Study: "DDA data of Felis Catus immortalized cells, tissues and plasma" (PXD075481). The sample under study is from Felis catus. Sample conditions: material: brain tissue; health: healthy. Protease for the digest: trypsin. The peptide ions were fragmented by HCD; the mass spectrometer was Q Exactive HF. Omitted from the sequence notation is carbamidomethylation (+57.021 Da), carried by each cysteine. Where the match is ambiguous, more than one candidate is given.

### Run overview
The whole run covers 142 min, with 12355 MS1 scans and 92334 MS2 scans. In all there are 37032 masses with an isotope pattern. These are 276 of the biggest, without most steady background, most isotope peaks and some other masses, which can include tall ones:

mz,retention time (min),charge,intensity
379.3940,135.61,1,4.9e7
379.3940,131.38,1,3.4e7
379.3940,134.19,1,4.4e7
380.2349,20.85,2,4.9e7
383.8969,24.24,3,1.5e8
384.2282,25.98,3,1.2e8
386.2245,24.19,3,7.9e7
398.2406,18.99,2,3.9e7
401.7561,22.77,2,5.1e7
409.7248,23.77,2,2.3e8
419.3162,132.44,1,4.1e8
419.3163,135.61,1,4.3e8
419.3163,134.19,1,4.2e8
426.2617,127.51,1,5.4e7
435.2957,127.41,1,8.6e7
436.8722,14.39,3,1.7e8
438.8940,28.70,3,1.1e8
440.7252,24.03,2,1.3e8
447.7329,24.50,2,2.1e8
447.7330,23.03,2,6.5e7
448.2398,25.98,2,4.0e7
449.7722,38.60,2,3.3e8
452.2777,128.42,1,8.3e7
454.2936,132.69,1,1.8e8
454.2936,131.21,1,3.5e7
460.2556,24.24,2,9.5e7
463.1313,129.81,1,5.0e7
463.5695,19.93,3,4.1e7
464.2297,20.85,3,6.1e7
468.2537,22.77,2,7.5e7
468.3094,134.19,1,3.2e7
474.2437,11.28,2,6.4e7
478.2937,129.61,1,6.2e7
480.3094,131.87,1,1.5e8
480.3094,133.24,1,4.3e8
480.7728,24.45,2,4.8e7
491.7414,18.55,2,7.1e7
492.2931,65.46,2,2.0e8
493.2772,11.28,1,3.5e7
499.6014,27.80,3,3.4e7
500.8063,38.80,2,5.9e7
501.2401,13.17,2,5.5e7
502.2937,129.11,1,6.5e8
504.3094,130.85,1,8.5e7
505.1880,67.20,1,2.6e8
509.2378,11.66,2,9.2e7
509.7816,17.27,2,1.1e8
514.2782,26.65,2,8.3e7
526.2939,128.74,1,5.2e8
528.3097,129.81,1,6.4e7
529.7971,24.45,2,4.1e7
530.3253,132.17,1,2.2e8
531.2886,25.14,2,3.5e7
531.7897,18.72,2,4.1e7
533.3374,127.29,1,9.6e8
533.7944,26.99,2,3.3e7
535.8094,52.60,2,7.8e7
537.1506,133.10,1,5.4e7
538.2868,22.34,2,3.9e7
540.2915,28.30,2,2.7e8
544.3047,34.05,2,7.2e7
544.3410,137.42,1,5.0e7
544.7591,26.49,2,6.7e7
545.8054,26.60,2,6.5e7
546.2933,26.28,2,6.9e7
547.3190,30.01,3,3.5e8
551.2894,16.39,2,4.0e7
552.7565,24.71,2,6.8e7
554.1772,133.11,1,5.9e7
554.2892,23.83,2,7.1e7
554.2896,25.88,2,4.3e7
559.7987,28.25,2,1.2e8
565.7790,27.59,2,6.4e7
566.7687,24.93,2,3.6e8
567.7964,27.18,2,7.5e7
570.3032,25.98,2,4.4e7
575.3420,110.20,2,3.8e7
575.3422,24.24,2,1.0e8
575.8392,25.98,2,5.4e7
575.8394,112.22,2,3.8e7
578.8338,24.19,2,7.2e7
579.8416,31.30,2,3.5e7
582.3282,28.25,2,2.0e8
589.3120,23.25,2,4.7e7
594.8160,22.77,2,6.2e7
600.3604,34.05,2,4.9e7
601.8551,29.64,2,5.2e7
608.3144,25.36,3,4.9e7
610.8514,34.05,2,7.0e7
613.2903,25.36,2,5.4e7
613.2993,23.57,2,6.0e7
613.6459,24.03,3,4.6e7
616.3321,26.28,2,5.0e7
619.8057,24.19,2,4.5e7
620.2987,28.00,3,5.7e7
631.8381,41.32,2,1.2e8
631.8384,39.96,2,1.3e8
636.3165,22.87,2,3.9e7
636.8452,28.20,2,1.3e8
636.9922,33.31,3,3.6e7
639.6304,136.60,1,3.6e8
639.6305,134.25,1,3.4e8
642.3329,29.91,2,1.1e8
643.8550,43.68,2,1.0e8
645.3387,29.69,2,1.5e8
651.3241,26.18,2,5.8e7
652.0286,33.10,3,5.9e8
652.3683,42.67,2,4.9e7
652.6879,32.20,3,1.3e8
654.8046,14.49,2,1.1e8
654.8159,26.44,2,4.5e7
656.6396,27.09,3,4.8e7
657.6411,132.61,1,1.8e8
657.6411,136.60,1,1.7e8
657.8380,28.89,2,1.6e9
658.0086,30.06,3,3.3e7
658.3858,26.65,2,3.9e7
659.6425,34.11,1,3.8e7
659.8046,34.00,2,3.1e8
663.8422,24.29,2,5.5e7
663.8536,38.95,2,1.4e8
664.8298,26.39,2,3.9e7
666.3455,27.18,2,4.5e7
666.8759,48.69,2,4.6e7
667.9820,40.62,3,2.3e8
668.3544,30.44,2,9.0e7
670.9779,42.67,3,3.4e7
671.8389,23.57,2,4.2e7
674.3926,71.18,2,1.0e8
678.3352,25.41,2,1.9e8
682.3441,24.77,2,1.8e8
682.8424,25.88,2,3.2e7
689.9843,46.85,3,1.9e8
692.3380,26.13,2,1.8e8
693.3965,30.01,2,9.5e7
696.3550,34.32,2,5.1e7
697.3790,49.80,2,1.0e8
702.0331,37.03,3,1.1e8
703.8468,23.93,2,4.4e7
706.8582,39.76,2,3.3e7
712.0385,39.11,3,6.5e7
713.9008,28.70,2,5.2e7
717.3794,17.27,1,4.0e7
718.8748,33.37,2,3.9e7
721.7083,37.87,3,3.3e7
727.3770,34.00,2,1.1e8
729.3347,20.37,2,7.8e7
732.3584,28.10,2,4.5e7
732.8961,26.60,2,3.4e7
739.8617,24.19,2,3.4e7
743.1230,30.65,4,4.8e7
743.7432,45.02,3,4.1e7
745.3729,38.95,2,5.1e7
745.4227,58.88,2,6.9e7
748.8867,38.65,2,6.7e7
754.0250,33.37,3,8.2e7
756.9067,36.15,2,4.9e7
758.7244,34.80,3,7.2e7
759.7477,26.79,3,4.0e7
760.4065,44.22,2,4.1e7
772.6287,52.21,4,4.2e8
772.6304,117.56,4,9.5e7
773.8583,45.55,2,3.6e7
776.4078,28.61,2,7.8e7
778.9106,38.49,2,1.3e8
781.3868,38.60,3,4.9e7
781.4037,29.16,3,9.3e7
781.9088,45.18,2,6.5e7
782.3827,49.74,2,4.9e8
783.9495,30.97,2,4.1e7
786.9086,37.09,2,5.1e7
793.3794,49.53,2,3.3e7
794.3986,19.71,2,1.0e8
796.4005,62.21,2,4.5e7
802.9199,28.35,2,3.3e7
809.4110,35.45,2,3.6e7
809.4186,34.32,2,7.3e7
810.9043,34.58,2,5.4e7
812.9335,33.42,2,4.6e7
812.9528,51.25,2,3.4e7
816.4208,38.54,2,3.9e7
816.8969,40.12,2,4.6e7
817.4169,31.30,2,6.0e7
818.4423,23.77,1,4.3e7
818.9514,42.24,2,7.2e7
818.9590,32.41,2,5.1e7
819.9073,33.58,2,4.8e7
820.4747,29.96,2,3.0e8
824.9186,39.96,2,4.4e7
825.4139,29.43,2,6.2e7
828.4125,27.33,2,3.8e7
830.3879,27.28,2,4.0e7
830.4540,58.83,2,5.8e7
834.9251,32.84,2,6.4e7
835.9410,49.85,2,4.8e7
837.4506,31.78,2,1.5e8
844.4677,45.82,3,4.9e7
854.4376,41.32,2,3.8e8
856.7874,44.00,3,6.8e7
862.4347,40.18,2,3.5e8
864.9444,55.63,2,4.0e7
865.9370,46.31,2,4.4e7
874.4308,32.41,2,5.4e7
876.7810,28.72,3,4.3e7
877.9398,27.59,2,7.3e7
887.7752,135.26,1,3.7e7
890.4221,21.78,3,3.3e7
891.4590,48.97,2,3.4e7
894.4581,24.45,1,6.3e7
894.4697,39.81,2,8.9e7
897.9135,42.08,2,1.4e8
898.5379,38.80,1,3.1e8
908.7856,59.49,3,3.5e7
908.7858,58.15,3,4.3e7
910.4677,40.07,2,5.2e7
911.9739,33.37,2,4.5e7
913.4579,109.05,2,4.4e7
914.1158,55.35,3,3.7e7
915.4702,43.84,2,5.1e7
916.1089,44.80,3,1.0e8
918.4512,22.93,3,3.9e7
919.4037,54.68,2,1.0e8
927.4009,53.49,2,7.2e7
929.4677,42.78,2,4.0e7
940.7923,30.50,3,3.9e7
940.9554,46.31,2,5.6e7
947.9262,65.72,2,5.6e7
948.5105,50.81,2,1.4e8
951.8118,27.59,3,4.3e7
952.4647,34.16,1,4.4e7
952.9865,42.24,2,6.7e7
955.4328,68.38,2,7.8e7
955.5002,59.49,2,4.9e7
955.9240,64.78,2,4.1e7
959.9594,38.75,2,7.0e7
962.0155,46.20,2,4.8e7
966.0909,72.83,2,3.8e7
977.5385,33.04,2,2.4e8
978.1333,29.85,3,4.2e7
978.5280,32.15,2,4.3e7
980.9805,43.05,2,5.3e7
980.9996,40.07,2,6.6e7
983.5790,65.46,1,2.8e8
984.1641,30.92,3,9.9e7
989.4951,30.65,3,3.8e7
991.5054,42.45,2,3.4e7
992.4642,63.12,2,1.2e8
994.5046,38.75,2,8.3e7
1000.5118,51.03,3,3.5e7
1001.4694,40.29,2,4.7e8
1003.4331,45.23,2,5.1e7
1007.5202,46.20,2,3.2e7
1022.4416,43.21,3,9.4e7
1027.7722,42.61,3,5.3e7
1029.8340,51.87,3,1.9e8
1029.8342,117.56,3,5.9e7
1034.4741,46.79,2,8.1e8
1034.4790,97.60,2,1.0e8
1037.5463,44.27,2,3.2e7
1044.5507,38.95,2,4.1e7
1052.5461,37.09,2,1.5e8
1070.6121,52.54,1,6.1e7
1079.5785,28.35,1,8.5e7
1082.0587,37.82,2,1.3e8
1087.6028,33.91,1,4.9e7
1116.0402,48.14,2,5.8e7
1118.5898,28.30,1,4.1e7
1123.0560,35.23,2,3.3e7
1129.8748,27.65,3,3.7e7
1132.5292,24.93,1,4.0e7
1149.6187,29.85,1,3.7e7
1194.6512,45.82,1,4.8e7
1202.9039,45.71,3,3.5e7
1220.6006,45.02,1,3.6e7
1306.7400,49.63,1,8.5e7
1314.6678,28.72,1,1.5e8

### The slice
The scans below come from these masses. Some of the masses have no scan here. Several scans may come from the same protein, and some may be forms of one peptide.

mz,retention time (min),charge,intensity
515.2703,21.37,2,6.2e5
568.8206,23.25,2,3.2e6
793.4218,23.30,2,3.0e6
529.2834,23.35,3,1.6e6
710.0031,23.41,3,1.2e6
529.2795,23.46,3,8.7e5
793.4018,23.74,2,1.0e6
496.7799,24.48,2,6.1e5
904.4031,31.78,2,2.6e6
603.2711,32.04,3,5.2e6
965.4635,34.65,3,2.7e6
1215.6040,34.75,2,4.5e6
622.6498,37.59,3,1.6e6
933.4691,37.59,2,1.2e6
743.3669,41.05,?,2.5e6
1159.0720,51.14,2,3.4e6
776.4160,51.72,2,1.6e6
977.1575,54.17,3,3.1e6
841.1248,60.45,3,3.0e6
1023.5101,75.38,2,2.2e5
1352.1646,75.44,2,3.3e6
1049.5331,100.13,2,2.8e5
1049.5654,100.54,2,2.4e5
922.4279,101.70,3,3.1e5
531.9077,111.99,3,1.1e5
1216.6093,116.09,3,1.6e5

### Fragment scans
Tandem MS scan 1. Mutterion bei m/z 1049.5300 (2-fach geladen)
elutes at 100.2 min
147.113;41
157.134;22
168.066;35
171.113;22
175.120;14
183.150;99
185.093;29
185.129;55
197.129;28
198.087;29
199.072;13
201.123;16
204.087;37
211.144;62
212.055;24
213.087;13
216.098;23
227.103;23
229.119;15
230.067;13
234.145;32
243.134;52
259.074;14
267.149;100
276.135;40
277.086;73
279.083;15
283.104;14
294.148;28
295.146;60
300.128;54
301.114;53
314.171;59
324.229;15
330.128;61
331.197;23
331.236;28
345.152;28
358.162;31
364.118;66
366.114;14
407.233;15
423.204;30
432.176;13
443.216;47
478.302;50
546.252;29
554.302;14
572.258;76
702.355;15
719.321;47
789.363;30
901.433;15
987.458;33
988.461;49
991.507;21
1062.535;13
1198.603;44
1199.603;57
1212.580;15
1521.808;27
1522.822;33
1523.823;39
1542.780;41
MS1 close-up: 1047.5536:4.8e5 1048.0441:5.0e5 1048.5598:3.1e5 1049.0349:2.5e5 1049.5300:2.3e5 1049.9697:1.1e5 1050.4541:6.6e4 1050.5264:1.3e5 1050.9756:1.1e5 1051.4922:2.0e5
Annotated peaks: 314.171: b3 | 185.129: b2 | 147.113: y1 | 1542.780: y17 | 234.145: y2 | 331.197: y3 | 157.134: a2 | 901.433: y10
Call: ALELEPGAGLFVAQAGGADPSK
Certainty: 90%

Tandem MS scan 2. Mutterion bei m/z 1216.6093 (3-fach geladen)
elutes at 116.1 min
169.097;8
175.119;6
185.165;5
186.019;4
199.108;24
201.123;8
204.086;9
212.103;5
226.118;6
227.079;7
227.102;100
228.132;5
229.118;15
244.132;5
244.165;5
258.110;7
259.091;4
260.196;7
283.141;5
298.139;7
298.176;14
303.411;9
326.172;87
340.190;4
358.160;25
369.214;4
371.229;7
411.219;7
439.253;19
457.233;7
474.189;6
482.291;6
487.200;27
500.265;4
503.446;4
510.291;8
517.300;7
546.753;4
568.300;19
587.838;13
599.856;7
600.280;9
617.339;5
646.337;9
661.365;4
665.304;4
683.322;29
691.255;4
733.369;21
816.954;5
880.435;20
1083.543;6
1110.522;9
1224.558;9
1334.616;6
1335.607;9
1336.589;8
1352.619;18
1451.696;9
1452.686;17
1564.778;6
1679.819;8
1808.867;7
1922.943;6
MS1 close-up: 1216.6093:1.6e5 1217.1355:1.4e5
Annotated peaks: 326.172: int(PEV) | 683.322: int(PEVLED) | 358.160: int(LED) | 733.369: y6 | 880.435: y7 | 439.253: int(PEVL) | 1352.619: y11 | 1110.522: y9 | 1335.607: y11-17 | 1224.558: y10 | 1451.696: y12 | 646.337: y5 | 1679.819: y14 | 260.196: y2 | 411.219: int(LAPE) | 371.229: y3-18 | 1808.867: y15 | 517.300: y4 | 298.139: int(APE) | 1334.616: y11-18 | 1564.778: y13 | 226.118: int(GPA) | 212.103: b3-18 | 500.265: y4-17 | 546.753: y9-18^2
Call: AASGPAM[Oxidation]GKTNSKLAPEVLEDLVQNTEFSEQELK
Certainty: 90%

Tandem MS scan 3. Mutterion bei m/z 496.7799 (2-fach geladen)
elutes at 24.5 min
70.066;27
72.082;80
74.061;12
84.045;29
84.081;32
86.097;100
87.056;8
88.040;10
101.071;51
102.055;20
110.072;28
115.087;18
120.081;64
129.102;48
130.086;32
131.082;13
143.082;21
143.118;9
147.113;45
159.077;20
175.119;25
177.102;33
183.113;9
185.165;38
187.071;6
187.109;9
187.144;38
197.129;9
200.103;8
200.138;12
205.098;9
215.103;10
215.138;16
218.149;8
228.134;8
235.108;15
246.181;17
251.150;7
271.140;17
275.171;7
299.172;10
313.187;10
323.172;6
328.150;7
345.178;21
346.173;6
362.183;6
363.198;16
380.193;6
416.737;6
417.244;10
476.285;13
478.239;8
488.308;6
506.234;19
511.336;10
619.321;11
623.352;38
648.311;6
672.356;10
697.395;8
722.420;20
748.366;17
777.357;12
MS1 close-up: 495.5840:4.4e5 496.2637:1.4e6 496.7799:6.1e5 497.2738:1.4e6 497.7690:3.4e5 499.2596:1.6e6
Annotated peaks: 86.097: L/I immonium | 72.082: V immonium | 120.081: F immonium | 101.071: Q immonium | 623.352: y5 | 84.045: Q-17 immonium | 175.119: y1 | 143.082: b2 | 722.420: y6 | 115.087: a2 | 271.140: b3 | 363.198: y3 | 476.285: y4 | 74.061: T immonium | 299.172: int(AQV) | 346.173: y3-17 | 416.737: y7-18^2
Call: AAQVFISTR
Certainty: 99%

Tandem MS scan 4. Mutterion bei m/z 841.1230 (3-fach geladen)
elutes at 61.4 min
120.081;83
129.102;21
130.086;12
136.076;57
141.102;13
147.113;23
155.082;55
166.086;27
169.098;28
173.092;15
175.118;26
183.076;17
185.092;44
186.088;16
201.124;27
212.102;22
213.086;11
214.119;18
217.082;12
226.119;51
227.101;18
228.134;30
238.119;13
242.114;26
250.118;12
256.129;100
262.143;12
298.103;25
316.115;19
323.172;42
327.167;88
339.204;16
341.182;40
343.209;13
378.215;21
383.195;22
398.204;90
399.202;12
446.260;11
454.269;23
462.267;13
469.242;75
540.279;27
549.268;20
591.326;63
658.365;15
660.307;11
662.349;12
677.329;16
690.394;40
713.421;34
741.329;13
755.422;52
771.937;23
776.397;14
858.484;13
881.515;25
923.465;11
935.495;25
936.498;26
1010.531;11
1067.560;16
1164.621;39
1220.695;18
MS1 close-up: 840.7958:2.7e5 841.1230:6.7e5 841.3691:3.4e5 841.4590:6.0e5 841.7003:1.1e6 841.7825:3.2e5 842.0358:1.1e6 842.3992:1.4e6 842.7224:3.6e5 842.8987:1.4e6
Annotated peaks: 256.129: int(PGT) | 120.081: F immonium | 591.326: b5 | 755.422: y7 | 226.119: int(GPA) | 323.172: b3-18 | 690.394: b6 | 341.182: b3 | 1164.621: y12 | 242.114: b2 | 175.118: y1 | 454.269: b4 | 378.215: y7^2 | 214.119: a2 | 1067.560: y11 | 658.365: y6 | 858.484: b8 | 343.209: y3 | 238.119: int(PGT-18) | 399.202: int(PFPG) | 1010.531: y10
Call: [Acetyl]-AQVLHVPAPFPGTPGPASPPAFPAR
Certainty: 99%

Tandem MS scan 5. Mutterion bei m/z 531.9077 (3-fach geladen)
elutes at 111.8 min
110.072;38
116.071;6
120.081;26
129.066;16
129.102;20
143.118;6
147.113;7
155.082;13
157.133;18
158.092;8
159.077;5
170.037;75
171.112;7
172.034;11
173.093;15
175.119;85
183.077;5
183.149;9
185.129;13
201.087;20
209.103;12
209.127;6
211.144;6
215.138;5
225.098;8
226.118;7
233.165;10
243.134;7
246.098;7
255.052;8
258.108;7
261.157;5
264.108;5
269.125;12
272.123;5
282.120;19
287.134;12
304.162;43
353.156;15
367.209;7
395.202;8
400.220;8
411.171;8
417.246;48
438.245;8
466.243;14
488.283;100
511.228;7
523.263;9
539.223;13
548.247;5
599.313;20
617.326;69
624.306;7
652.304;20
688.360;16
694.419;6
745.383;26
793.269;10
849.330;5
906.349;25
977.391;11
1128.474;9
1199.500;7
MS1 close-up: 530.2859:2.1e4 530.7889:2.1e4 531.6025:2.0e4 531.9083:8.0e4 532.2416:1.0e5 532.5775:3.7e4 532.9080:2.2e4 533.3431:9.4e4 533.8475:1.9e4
Annotated peaks: none made
Call: none found

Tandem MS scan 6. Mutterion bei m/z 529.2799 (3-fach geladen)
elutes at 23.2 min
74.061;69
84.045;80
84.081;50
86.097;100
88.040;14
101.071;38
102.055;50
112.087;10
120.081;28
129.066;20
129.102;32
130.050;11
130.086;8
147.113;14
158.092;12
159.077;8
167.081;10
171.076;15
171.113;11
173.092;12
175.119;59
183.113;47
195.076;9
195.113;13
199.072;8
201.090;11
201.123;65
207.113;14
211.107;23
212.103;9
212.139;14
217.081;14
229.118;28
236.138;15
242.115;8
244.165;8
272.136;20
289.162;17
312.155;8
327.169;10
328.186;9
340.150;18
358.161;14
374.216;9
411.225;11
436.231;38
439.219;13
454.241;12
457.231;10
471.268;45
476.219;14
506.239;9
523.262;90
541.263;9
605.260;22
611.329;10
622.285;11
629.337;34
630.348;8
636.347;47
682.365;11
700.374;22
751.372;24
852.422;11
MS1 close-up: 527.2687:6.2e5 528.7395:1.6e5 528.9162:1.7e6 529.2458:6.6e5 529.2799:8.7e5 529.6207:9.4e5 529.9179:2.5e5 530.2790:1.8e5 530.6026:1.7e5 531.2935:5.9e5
Annotated peaks: 84.045: E-18 immonium | 74.061: T immonium | 201.123: a2 | 175.119: y1 | 102.055: a1 | 471.268: y4 | 101.071: Q immonium | 629.337: y6 | 229.118: b2 | 211.107: b2-18 | 700.374: y7 | 340.150: b3-18 | 236.138: y4^2 | 358.161: b3 | 439.219: b4-18 | 158.092: y1-17 | 454.241: y4-17 | 682.365: y7-18 | 327.169: int(AGTP) | 112.087: R-17 immonium | 457.231: b4 | 611.329: y6-18 | 328.186: int(VEV) | 374.216: y3
Call: EVEVVASTAAGTPAQR
Certainty: 99%
Apparently also in the isolation window: KM[Oxidation]EAEQTDLSFNR (3+), giving 289.162: y2 | 436.231: y3 | 476.219: b4 | 523.262: y4 | 605.260: b5 | 636.347: y5 | 751.372: y6 | 852.422: y7

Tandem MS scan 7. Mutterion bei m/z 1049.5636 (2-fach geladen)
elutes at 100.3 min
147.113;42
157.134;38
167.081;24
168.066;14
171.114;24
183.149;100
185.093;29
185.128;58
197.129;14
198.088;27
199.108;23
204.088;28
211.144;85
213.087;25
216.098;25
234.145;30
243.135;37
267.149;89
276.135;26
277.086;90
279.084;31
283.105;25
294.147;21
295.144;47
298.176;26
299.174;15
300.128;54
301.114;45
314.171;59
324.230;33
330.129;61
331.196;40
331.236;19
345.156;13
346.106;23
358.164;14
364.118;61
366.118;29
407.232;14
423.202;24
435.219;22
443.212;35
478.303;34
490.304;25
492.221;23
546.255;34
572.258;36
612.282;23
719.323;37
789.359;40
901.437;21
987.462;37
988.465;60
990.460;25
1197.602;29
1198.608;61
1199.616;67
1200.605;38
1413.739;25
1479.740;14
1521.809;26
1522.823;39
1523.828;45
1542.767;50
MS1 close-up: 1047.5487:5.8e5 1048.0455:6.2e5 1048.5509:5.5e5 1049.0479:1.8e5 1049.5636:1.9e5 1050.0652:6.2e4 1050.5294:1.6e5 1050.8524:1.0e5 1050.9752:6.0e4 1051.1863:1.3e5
Same precursor as scan 1 and at about the same time. The peaks in common include scan 1's b2, b3, y1, y2, y3 and y10.
Annotated peaks: 314.171: b3 | 185.128: b2 | 147.113: y1 | 331.196: y3 | 157.134: a2 | 234.145: y2 | 901.437: y10
Call: ALELEPGAGLFVAQAGGADPSK
Certainty: 90%

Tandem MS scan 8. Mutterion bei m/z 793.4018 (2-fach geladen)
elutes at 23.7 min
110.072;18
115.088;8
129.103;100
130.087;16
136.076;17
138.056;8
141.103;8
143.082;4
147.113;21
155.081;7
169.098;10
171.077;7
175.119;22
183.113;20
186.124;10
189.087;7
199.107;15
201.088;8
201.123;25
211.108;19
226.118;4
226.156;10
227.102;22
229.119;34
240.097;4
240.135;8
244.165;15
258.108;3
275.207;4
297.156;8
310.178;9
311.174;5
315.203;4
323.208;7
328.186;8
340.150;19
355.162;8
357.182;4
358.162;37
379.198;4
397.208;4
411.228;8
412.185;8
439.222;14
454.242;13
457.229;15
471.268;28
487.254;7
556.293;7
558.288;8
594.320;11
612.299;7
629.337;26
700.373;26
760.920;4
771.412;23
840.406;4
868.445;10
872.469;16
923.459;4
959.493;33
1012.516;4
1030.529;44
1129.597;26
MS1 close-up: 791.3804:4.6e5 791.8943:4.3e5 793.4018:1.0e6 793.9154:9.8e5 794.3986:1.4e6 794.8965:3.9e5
The same neutral mass as scan 6, in a different charge state. Recurring here: that scan's b2, b3, b4, y1, y4, y6 and y7.
Annotated peaks: 1030.529: y11 | 358.162: b3 | 229.119: b2 | 959.493: y10 | 471.268: y4 | 1129.597: y12 | 700.373: y7 | 629.337: y6 | 201.123: a2 | 771.412: y8 | 175.119: y1 | 211.108: b2-18 | 340.150: b3-18 | 457.229: b4 | 199.107: int(TP) | 439.222: b4-18 | 454.242: y4-17 | 868.445: b9-18 | 169.098: int(PA) | 310.178: int(VEV-18) | 115.088: int(AA-28) | 328.186: int(VEV) | 297.156: int(PAQ) | 141.103: int(PA-28) | 556.293: b5 | 189.087: int(ST) | 171.077: int(ST-18) | 143.082: int(AA) | 1012.516: y11-18
Call: EVEVVASTAAGTPAQR
Certainty: 99%

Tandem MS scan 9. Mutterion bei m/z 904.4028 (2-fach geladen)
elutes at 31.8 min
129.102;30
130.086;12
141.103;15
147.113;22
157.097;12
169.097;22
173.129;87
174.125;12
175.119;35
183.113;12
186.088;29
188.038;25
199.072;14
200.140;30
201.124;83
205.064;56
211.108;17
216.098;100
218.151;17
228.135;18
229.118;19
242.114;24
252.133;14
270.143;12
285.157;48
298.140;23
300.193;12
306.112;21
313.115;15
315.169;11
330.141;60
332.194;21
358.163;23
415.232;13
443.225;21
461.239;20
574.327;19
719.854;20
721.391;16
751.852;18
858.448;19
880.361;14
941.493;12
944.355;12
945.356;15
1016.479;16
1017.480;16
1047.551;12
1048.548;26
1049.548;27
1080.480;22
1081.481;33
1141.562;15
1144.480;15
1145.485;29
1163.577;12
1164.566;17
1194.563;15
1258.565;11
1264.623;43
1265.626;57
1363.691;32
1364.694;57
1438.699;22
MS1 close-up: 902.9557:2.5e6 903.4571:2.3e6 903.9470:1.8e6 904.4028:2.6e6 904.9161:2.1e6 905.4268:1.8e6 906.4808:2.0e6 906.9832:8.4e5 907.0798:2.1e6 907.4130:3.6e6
Annotated peaks: 201.124: y2-17 | 205.064: b2 | 200.140: y2-18 | 129.102: y1-18 | 242.114: b3-64 | 298.140: int(PAE) | 1438.699: y13-64 | 147.113: y1 | 443.225: y4-18 | 306.112: b3 | 332.194: y3 | 719.854: y13-64^2 | 461.239: y4 | 574.327: y5 | 858.448: y7 | 751.852: y13^2 | 218.151: y2 | 721.391: y6 | 1141.562: y10-64 | 252.133: int(TPA-18) | 130.086: y1-17 | 270.143: int(TPA) | 315.169: y3-17
Call: GM[Oxidation]TPAEAEM[Oxidation]HFLENAK
Certainty: 99%

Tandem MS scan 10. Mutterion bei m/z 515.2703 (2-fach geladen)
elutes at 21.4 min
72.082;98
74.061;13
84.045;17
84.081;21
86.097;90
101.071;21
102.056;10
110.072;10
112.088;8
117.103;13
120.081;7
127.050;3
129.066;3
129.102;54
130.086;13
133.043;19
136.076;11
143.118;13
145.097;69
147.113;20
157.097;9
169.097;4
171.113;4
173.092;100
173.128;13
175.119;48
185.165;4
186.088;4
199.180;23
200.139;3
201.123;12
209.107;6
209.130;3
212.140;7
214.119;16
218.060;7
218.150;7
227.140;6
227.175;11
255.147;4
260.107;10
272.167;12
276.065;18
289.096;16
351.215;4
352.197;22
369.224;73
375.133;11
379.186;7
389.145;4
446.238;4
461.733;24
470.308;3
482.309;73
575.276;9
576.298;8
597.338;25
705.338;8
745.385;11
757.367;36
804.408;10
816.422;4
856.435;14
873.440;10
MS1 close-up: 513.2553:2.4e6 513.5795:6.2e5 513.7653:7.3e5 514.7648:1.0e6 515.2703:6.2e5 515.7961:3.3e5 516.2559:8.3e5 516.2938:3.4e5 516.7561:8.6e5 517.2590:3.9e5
Annotated peaks: 173.092: b2 | 72.082: V immonium | 86.097: L/I immonium | 369.224: y3 | 482.309: y4 | 145.097: a2 | 175.119: y1 | 597.338: y5 | 352.197: y3-17 | 133.043: C(cam) immonium | 276.065: int(CD) | 856.435: y7 | 143.118: int(AV-28) | 74.061: a1 | 375.133: int(VCD) | 260.107: int(VC) | 112.088: R-17 immonium | 379.186: y6^2 | 171.113: int(AV) | 351.215: y3-18 | 255.147: y2-17
Call: TAVCDIPPR selected as M+1
Certainty: 90%
Apparently also in the isolation window: GVGAGIEAAER (2+), giving 157.097: b2 | 214.119: b3 | 446.238: y4 | 575.276: y5 | 745.385: y7 | 816.422: y8 | 873.440: y9

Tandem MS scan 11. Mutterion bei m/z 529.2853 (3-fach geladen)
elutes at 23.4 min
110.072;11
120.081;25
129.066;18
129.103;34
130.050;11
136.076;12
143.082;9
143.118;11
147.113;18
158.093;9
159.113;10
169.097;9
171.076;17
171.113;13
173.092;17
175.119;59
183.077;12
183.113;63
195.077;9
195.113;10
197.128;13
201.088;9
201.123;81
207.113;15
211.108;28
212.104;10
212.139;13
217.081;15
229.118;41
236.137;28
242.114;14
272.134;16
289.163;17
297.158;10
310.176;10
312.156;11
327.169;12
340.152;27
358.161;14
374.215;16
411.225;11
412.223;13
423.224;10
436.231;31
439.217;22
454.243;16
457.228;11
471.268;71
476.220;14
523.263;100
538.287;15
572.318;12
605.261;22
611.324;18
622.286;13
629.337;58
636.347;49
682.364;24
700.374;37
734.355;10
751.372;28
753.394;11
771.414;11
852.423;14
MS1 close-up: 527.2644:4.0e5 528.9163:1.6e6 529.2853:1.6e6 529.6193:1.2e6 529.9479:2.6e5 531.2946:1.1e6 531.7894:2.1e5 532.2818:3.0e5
Same precursor as scan 6 and at about the same time. Shared peaks include scan 6's b3, b4, y1, y3, y4, y4^2, y6 and y7.
Annotated peaks: 201.123: a2 | 471.268: y4 | 175.119: y1 | 629.337: y6 | 229.118: b2 | 700.374: y7 | 236.137: y4^2 | 211.108: b2-18 | 340.152: b3-18 | 682.364: y7-18 | 439.217: b4-18 | 129.066: int(AG) | 611.324: y6-18 | 173.092: int(TA) | 454.243: y4-17 | 374.215: y3 | 538.287: b5-18 | 358.161: b3 | 171.113: int(VA) | 327.169: int(AGTP) | 572.318: y5 | 753.394: y8-18 | 457.228: b4 | 771.414: y8 | 143.118: int(VA-28) | 297.158: int(PAQ) | 169.097: int(PA) | 158.093: y1-17 | 143.082: int(AA)
Call: EVEVVASTAAGTPAQR
Certainty: 99%
Apparently also in the isolation window: KM[Oxidation]EAEQTDLSFNR (3+), giving 289.163: y2 | 436.231: y3 | 476.220: b4 | 523.263: y4 | 605.261: b5 | 636.347: y5 | 751.372: y6 | 852.423: y7

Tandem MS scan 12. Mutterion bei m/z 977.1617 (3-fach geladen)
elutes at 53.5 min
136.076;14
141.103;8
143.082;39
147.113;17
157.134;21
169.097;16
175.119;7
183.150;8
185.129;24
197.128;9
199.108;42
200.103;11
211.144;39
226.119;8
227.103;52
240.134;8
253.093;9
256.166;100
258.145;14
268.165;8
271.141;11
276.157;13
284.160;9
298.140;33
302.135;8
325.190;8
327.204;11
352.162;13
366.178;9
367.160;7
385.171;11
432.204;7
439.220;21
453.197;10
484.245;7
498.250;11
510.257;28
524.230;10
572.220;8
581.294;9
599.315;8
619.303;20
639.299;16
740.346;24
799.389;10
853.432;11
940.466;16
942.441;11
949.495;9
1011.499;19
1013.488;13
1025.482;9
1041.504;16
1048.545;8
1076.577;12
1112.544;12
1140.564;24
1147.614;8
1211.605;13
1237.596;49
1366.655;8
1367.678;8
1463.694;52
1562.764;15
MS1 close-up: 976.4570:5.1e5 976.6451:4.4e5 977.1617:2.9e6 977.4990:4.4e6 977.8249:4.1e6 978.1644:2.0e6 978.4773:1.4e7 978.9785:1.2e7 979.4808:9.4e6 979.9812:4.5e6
Annotated peaks: 256.166: b3 | 1463.694: y13 | 227.103: int(PE) | 1237.596: y11 | 199.108: int(PE-28) | 143.082: b2 | 298.140: int(PEA) | 510.257: y4 | 740.346: y6 | 185.129: int(AL) | 439.220: y3 | 157.134: int(AL-28) | 619.303: y11^2 | 1011.499: y9 | 147.113: y1 | 940.466: y8 | 639.299: y5 | 1562.764: y14 | 136.076: Y immonium | 258.145: y2-18 | 352.162: int(DHV) | 276.157: y2 | 327.204: b4 | 385.171: int(PEAS) | 853.432: y7 | 453.197: int(PEPE) | 197.128: int(VP) | 366.178: int(IDH) | 253.093: int(DH) | 302.135: int(TEA)
Call: AALAGGTTM[Oxidation]IIDHVVPEPEASLTEAYEK
Certainty: 99%

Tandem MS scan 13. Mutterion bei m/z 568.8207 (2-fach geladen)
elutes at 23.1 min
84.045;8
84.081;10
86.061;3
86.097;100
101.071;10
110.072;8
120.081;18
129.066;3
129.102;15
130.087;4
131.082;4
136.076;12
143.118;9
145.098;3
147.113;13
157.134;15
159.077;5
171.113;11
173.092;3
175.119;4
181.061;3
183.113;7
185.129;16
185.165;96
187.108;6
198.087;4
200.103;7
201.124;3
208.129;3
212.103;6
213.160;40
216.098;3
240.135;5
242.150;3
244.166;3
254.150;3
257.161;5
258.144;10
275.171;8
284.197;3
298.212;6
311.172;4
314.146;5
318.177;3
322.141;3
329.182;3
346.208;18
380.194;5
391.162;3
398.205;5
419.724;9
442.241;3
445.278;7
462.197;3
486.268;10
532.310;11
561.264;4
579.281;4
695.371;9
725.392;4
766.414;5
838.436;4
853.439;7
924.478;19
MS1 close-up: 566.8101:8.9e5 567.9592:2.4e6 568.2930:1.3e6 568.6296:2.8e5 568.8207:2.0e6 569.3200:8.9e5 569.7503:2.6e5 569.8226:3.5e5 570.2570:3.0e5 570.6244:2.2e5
Annotated peaks: 86.097: L/I immonium | 185.165: a2 | 213.160: b2 | 924.478: y9 | 346.208: y3 | 129.102: y1-18 | 147.113: y1 | 136.076: Y immonium | 171.113: int(VA) | 532.310: y5 | 84.081: K-17 immonium | 258.144: y2-17 | 101.071: Q immonium | 695.371: y6 | 143.118: int(VA-28) | 84.045: Q-17 immonium | 275.171: y2 | 853.439: y8 | 445.278: y4 | 200.103: int(AQ) | 187.108: int(SV) | 766.414: y7 | 257.161: y2-18 | 159.077: int(AS) | 130.087: y1-17 | 131.082: int(AS-28) | 322.141: int(SAY) | 284.197: b3 | 329.182: y3-17
Call: LVASAYSVAQK
Certainty: 99%

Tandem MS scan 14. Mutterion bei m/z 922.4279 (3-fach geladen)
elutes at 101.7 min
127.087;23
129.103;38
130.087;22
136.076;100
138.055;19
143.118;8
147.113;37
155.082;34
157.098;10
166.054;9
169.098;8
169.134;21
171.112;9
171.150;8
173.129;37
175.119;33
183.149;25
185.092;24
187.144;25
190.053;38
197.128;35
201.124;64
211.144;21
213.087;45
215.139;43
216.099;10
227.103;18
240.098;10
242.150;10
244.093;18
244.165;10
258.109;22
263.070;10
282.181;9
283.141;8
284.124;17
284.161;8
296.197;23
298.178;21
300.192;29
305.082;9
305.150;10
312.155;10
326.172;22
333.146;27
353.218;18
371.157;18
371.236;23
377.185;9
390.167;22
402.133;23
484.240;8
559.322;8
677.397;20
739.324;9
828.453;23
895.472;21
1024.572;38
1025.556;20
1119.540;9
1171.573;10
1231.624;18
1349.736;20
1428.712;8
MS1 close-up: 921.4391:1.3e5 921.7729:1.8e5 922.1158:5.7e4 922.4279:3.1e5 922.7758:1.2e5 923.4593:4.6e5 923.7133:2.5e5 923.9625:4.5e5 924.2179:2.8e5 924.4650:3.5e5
Annotated peaks: 155.082: b2 | 175.119: y1 | 371.236: y3 | 127.087: a2 | 895.472: y9 | 284.124: b3 | 1171.573: y11 | 559.322: y5 | 1428.712: y13
Call: GPEPSGEDQQQALEQFEGAAHSTPVR
Certainty: 90%

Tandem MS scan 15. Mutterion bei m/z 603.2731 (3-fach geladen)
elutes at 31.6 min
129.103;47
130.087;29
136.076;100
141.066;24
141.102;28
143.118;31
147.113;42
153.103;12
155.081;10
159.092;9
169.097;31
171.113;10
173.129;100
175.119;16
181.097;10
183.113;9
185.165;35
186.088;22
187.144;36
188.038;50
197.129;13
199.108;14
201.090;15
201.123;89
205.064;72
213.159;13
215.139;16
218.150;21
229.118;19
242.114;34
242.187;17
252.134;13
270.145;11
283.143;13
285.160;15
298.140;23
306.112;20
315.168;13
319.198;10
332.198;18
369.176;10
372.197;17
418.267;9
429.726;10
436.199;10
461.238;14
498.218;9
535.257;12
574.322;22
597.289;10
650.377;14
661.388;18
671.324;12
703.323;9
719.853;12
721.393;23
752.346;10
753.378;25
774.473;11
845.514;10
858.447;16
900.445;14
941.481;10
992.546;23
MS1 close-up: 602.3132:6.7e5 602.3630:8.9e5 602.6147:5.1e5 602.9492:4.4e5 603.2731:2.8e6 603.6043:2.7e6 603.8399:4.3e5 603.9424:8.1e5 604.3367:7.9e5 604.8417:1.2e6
The same neutral mass as scan 9, in a different charge state and at about the same time. Recurring here: scan 9's b3, y1, y2, y3, y4, y5, y6 and y7.
Annotated peaks: 201.123: y2-17 | 205.064: b2 | 129.103: y1-18 | 147.113: y1 | 242.114: b3-64 | 130.087: y1-17 | 141.066: b2-64 | 721.393: y6 | 298.140: int(PAE) | 574.322: y5 | 218.150: y2 | 306.112: b3 | 332.198: y3 | 858.447: y7 | 461.238: y4 | 252.134: int(TPA-18) | 315.168: y3-17 | 671.324: y12-64^2 | 270.145: int(TPA) | 941.481: y8-64 | 369.176: int(PAEA) | 429.726: y7^2 | 498.218: int(PAEAE) | 703.323: y12^2
Call: GM[Oxidation]TPAEAEM[Oxidation]HFLENAK
Certainty: 99%
Apparently also in the isolation window: TLM[Oxidation]ALGSVAVTK (2+), giving 215.139: b2 | 418.267: y4 | 661.388: y7 | 774.473: y8 | 845.514: y9 | 992.546: y10

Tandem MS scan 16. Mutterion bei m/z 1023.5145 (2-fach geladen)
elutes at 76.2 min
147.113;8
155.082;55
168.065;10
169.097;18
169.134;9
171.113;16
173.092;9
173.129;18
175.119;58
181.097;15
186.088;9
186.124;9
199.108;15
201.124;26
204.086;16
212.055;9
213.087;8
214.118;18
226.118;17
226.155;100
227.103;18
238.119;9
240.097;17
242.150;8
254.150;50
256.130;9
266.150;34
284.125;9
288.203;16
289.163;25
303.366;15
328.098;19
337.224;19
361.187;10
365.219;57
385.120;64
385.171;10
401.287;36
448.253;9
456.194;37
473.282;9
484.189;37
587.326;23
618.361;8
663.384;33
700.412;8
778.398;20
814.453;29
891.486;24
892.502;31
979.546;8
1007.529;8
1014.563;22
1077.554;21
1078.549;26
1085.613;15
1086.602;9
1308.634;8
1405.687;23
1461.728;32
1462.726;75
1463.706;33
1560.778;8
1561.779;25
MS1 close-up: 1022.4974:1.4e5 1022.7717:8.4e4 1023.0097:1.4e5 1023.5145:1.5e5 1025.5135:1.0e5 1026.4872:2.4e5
Annotated peaks: none made
Call: unidentified

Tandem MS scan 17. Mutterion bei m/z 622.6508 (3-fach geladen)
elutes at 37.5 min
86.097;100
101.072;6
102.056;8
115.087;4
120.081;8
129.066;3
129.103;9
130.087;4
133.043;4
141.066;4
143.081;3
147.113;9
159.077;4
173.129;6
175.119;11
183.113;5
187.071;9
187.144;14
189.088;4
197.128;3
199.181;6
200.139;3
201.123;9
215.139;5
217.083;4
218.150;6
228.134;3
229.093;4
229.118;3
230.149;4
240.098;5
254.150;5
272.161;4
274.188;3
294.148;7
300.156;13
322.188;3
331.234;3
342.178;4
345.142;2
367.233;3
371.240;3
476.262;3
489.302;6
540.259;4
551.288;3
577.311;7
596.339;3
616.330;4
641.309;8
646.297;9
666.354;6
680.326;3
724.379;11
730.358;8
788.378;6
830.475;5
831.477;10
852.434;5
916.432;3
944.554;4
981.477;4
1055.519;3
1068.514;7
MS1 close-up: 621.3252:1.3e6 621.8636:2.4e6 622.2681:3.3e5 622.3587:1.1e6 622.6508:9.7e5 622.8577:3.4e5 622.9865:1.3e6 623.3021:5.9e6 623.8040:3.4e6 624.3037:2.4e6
Annotated peaks: 86.097: L/I immonium | 187.144: a2 | 129.103: y1-18 | 147.113: y1 | 730.358: b6 | 102.056: E immonium | 294.148: y2 | 666.354: b6-64 | 215.139: b2 | 616.330: y6-64 | 130.087: y1-17 | 230.149: y2-64 | 551.288: y5 | 371.240: b3 | 680.326: y6 | 1055.519: b9-18 | 197.128: b2-18
Call: TIRPM[Oxidation]DIETIEASVM[Oxidation]K
Certainty: 90%
Apparently also in the isolation window: ADLINNLGTIAK (2+), giving 187.071: b2 | 218.150: y2 | 300.156: b3 | 331.234: y3 | 489.302: y5 | 830.475: y8

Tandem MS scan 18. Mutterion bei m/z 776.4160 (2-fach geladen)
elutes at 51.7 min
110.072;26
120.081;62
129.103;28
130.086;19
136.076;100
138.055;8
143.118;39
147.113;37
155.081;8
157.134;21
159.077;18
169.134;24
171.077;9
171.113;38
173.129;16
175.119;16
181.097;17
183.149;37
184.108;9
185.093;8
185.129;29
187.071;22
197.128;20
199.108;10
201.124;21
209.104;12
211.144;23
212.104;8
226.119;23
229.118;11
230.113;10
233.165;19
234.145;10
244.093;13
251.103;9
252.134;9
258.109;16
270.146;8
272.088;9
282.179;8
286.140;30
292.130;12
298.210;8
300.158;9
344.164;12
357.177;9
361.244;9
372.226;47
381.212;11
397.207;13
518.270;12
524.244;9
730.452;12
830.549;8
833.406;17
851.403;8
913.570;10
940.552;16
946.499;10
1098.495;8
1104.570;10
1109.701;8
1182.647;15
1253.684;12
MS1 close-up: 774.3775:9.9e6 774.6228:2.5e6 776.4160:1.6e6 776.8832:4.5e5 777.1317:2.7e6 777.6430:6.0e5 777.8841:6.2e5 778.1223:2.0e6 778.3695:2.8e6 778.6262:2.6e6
Annotated peaks: 136.076: Y immonium | 147.113: y1 | 129.103: y1-18 | 130.086: y1-17 | 292.130: b3 | 913.570: y9-64 | 361.244: y3 | 830.549: y8
Call: AGYSPVM[Oxidation]LTALATLK
Certainty: 60%
Lower-ranked matches: something unlisted (40%)

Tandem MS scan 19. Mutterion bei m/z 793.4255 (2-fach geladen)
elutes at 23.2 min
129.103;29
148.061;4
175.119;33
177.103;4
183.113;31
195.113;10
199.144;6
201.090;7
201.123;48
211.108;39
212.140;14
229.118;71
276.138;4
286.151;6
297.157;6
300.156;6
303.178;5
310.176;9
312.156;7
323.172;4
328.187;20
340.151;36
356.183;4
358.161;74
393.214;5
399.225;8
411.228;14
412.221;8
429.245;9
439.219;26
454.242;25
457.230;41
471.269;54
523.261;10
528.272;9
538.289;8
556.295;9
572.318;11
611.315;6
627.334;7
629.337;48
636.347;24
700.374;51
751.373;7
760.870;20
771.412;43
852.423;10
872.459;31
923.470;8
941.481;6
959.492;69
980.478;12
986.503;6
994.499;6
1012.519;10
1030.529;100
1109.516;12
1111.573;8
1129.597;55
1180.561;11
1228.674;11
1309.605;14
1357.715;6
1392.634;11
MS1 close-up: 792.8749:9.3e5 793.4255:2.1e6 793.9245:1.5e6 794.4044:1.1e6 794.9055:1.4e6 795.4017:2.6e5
The same neutral mass as scan 11, at another charge and at about the same time. Shared peaks include scan 11's b3, b4, y1, y4, y5, y6, y7 and y8.
Annotated peaks: 1030.529: y11 | 358.161: b3 | 229.118: b2 | 959.492: y10 | 1129.597: y12 | 471.269: y4 | 700.374: y7 | 629.337: y6 | 201.123: a2 | 771.412: y8 | 457.230: b4 | 211.108: b2-18 | 340.151: b3-18 | 175.119: y1 | 872.459: y9 | 439.219: b4-18 | 454.242: y4-17 | 328.187: int(VEV) | 1228.674: y13 | 572.318: y5 | 1012.519: y11-18 | 310.176: int(VEV-18) | 556.295: b5 | 538.289: b5-18 | 399.225: int(EVVA) | 627.334: b6 | 297.157: int(PAQ) | 1357.715: y14 | 286.151: y2-17 | 941.481: y10-18 | 199.144: int(VV) | 303.178: y2
Call: EVEVVASTAAGTPAQR
Certainty: 99%
Apparently also in the isolation window: KM[Oxidation]EAEQTDLSFNR (2+), giving 276.138: b2 | 523.261: y4 | 636.347: y5 | 751.373: y6 | 852.423: y7 | 980.478: y8 | 1109.516: y9 | 1180.561: y10 | 1309.605: y11

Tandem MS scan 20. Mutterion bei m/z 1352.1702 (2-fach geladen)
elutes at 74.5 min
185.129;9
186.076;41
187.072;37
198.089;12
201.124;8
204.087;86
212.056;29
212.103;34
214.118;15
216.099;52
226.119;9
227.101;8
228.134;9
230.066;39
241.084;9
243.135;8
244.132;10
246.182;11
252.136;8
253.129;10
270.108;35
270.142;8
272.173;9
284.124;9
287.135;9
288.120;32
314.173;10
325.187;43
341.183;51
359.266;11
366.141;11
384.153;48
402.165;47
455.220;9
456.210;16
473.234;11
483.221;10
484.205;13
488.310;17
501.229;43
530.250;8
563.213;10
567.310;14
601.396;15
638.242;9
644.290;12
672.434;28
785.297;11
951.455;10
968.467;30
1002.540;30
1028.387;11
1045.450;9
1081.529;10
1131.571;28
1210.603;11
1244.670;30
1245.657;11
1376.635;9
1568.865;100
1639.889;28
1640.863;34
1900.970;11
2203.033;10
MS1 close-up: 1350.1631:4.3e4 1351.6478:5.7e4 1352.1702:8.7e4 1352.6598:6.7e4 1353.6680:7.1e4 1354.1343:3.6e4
Annotated peaks: none made
Call: no reliable match

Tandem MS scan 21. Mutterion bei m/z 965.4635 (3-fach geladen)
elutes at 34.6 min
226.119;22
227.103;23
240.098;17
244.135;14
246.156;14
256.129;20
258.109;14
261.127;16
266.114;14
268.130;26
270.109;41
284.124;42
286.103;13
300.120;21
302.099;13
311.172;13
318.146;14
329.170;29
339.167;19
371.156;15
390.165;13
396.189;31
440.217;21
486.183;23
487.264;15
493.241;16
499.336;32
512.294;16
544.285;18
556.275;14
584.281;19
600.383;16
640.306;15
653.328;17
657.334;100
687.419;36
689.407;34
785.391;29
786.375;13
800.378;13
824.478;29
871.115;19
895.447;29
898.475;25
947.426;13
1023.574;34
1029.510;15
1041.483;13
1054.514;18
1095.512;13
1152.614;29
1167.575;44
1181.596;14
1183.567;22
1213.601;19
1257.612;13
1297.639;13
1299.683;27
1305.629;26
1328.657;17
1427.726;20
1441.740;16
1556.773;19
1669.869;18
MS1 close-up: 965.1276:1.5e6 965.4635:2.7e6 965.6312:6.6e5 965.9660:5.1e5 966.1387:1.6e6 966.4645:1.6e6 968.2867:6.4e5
Annotated peaks: 284.124: b3 | 687.419: y6 | 1023.574: y10 | 499.336: y4 | 824.478: y7 | 1152.614: y11 | 1299.683: y12 | 1305.629: y24^2 | 486.183: int(PSGED) | 256.129: a3 | 1427.726: y13 | 1556.773: y14 | 1213.601: y22^2 | 1054.514: y19-17^2 | 1669.869: y15 | 240.098: int(EGA-18) | 600.383: y5 | 512.294: y10^2 | 371.156: int(EPSG) | 258.109: int(EGA) | 266.114: b3-18 | 302.099: int(GED)
Call: GPEPSGEDQQQALEQFEGAAHSTPVRK selected as M+1
Certainty: 90%

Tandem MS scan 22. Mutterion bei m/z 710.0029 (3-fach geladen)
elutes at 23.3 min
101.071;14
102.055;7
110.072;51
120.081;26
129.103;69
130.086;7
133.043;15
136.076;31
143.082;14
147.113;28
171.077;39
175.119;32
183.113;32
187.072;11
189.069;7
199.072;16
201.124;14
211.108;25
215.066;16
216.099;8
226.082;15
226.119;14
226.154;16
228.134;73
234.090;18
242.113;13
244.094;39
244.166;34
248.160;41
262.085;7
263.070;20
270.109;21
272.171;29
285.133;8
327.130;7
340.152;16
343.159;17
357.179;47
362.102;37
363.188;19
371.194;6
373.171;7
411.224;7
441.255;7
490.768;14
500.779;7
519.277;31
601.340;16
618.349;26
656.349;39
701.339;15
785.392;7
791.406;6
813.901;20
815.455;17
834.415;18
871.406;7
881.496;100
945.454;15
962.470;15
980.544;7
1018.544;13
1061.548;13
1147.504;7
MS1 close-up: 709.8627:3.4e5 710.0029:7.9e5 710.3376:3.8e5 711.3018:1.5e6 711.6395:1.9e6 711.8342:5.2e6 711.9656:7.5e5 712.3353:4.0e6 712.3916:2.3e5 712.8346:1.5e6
Annotated peaks: 881.496: y7 | 110.072: H immonium | 656.349: y5 | 362.102: b3 | 175.119: y1 | 120.081: F immonium | 215.066: b2 | 101.071: Q immonium | 1018.544: y8 | 187.072: a2 | 102.055: E immonium | 441.255: y7^2 | 791.406: y13^2
Call: [Acetyl]-GDM[Oxidation]ANSSIEFHPKPQQQR
Certainty: 90%
Apparently also in the isolation window: INEVQTDVGVDTK (2+), giving 147.113: y1 | 228.134: b2 | 248.160: y2 | 357.179: b3 | 363.188: y3 | 519.277: y5 | 618.349: y6 | 834.415: y8 | 1061.548: y10

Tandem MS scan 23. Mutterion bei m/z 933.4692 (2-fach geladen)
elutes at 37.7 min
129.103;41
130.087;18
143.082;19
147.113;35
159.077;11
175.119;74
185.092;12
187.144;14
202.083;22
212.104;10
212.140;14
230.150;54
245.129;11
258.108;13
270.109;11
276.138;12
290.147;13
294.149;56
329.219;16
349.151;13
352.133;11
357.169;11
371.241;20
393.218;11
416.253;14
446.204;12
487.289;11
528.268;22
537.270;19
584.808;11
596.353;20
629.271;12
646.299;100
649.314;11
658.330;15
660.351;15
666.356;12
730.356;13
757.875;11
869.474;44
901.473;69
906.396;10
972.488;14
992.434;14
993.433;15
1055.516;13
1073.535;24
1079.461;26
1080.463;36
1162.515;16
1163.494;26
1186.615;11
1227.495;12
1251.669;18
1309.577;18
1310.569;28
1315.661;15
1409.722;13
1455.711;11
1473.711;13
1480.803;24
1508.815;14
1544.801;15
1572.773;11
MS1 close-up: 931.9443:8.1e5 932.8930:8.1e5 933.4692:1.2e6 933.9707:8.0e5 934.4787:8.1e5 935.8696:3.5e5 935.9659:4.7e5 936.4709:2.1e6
The same neutral mass as scan 17, in a different charge state and at about the same time. Recurring here: that scan's b3, b6, y1 and y2.
Annotated peaks: 901.473: prec-64^2 | 294.149: y2 | 230.150: y2-64 | 129.103: y1-18 | 147.113: y1 | 1073.535: b9 | 528.268: b9-18^2 | 371.241: b3 | 537.270: b9^2 | 130.087: y1-17 | 329.219: y3-64 | 658.330: b11^2 | 1315.661: b11 | 972.488: b8 | 416.253: y4-64 | 187.144: a2 | 1409.722: b13-64 | 1055.516: b9-18 | 730.356: b6 | 1473.711: b13 | 666.356: b6-64 | 276.138: y2-18 | 487.289: y5-64 | 1455.711: b13-18 | 584.808: b10-18^2 | 1186.615: b10 | 393.218: y3
Call: TIRPM[Oxidation]DIETIEASVM[Oxidation]K
Certainty: 99%

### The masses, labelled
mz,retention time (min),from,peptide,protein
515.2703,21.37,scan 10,TAVCDIPPR selected as M+1,TUBB4A
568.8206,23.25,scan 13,LVASAYSVAQK,BPNT1
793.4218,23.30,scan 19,EVEVVASTAAGTPAQR,KANK2
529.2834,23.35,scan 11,EVEVVASTAAGTPAQR,KANK2
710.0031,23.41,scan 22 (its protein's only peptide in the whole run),[Acetyl]-GDM[Oxidation]ANSSIEFHPKPQQQR,ATP2B3 (rests on one peptide)
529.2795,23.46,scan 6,EVEVVASTAAGTPAQR,KANK2
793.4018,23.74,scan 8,EVEVVASTAAGTPAQR,KANK2
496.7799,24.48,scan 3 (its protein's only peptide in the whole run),AAQVFISTR,FMO2 (rests on one peptide)
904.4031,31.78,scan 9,GM[Oxidation]TPAEAEM[Oxidation]HFLENAK,EPB41L3
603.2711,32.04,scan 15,GM[Oxidation]TPAEAEM[Oxidation]HFLENAK,EPB41L3
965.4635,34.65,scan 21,GPEPSGEDQQQALEQFEGAAHSTPVRK selected as M+1,EPB41L3
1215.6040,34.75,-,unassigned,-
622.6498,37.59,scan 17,TIRPM[Oxidation]DIETIEASVM[Oxidation]K,PDHB
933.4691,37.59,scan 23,TIRPM[Oxidation]DIETIEASVM[Oxidation]K,PDHB
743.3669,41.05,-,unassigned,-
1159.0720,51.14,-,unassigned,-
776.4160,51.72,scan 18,AGYSPVM[Oxidation]LTALATLK (uncertain),"KANK2, if the peptide is right"
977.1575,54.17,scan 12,AALAGGTTM[Oxidation]IIDHVVPEPEASLTEAYEK,DPYSL3
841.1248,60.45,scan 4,[Acetyl]-AQVLHVPAPFPGTPGPASPPAFPAR,KANK2
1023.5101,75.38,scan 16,unassigned,-
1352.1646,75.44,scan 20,unassigned,-
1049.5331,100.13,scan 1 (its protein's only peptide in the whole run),ALELEPGAGLFVAQAGGADPSK,COL18A1 (rests on one peptide)
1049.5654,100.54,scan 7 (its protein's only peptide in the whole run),ALELEPGAGLFVAQAGGADPSK,COL18A1 (rests on one peptide)
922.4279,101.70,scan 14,GPEPSGEDQQQALEQFEGAAHSTPVR,EPB41L3
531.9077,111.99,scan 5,unassigned,-
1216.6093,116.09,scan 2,AASGPAM[Oxidation]GKTNSKLAPEVLEDLVQNTEFSEQELK,HPCAL4

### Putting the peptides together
- Scans 4, 6, 8, 11 and 19: 2 peptides of KN motif and ankyrin repeat domain-containing protein 2 (KANK2, A0ABI7YVR2). These scans cover residues 2-26 and 338-353 of its 860 residues. Scan 18 may belong here too.
- Scans 9, 14, 15 and 21: 3 peptides of FERM domain-containing protein (EPB41L3, A0ABI7W948). These scans cover residues 57-83 and 299-314 of its 1434 residues.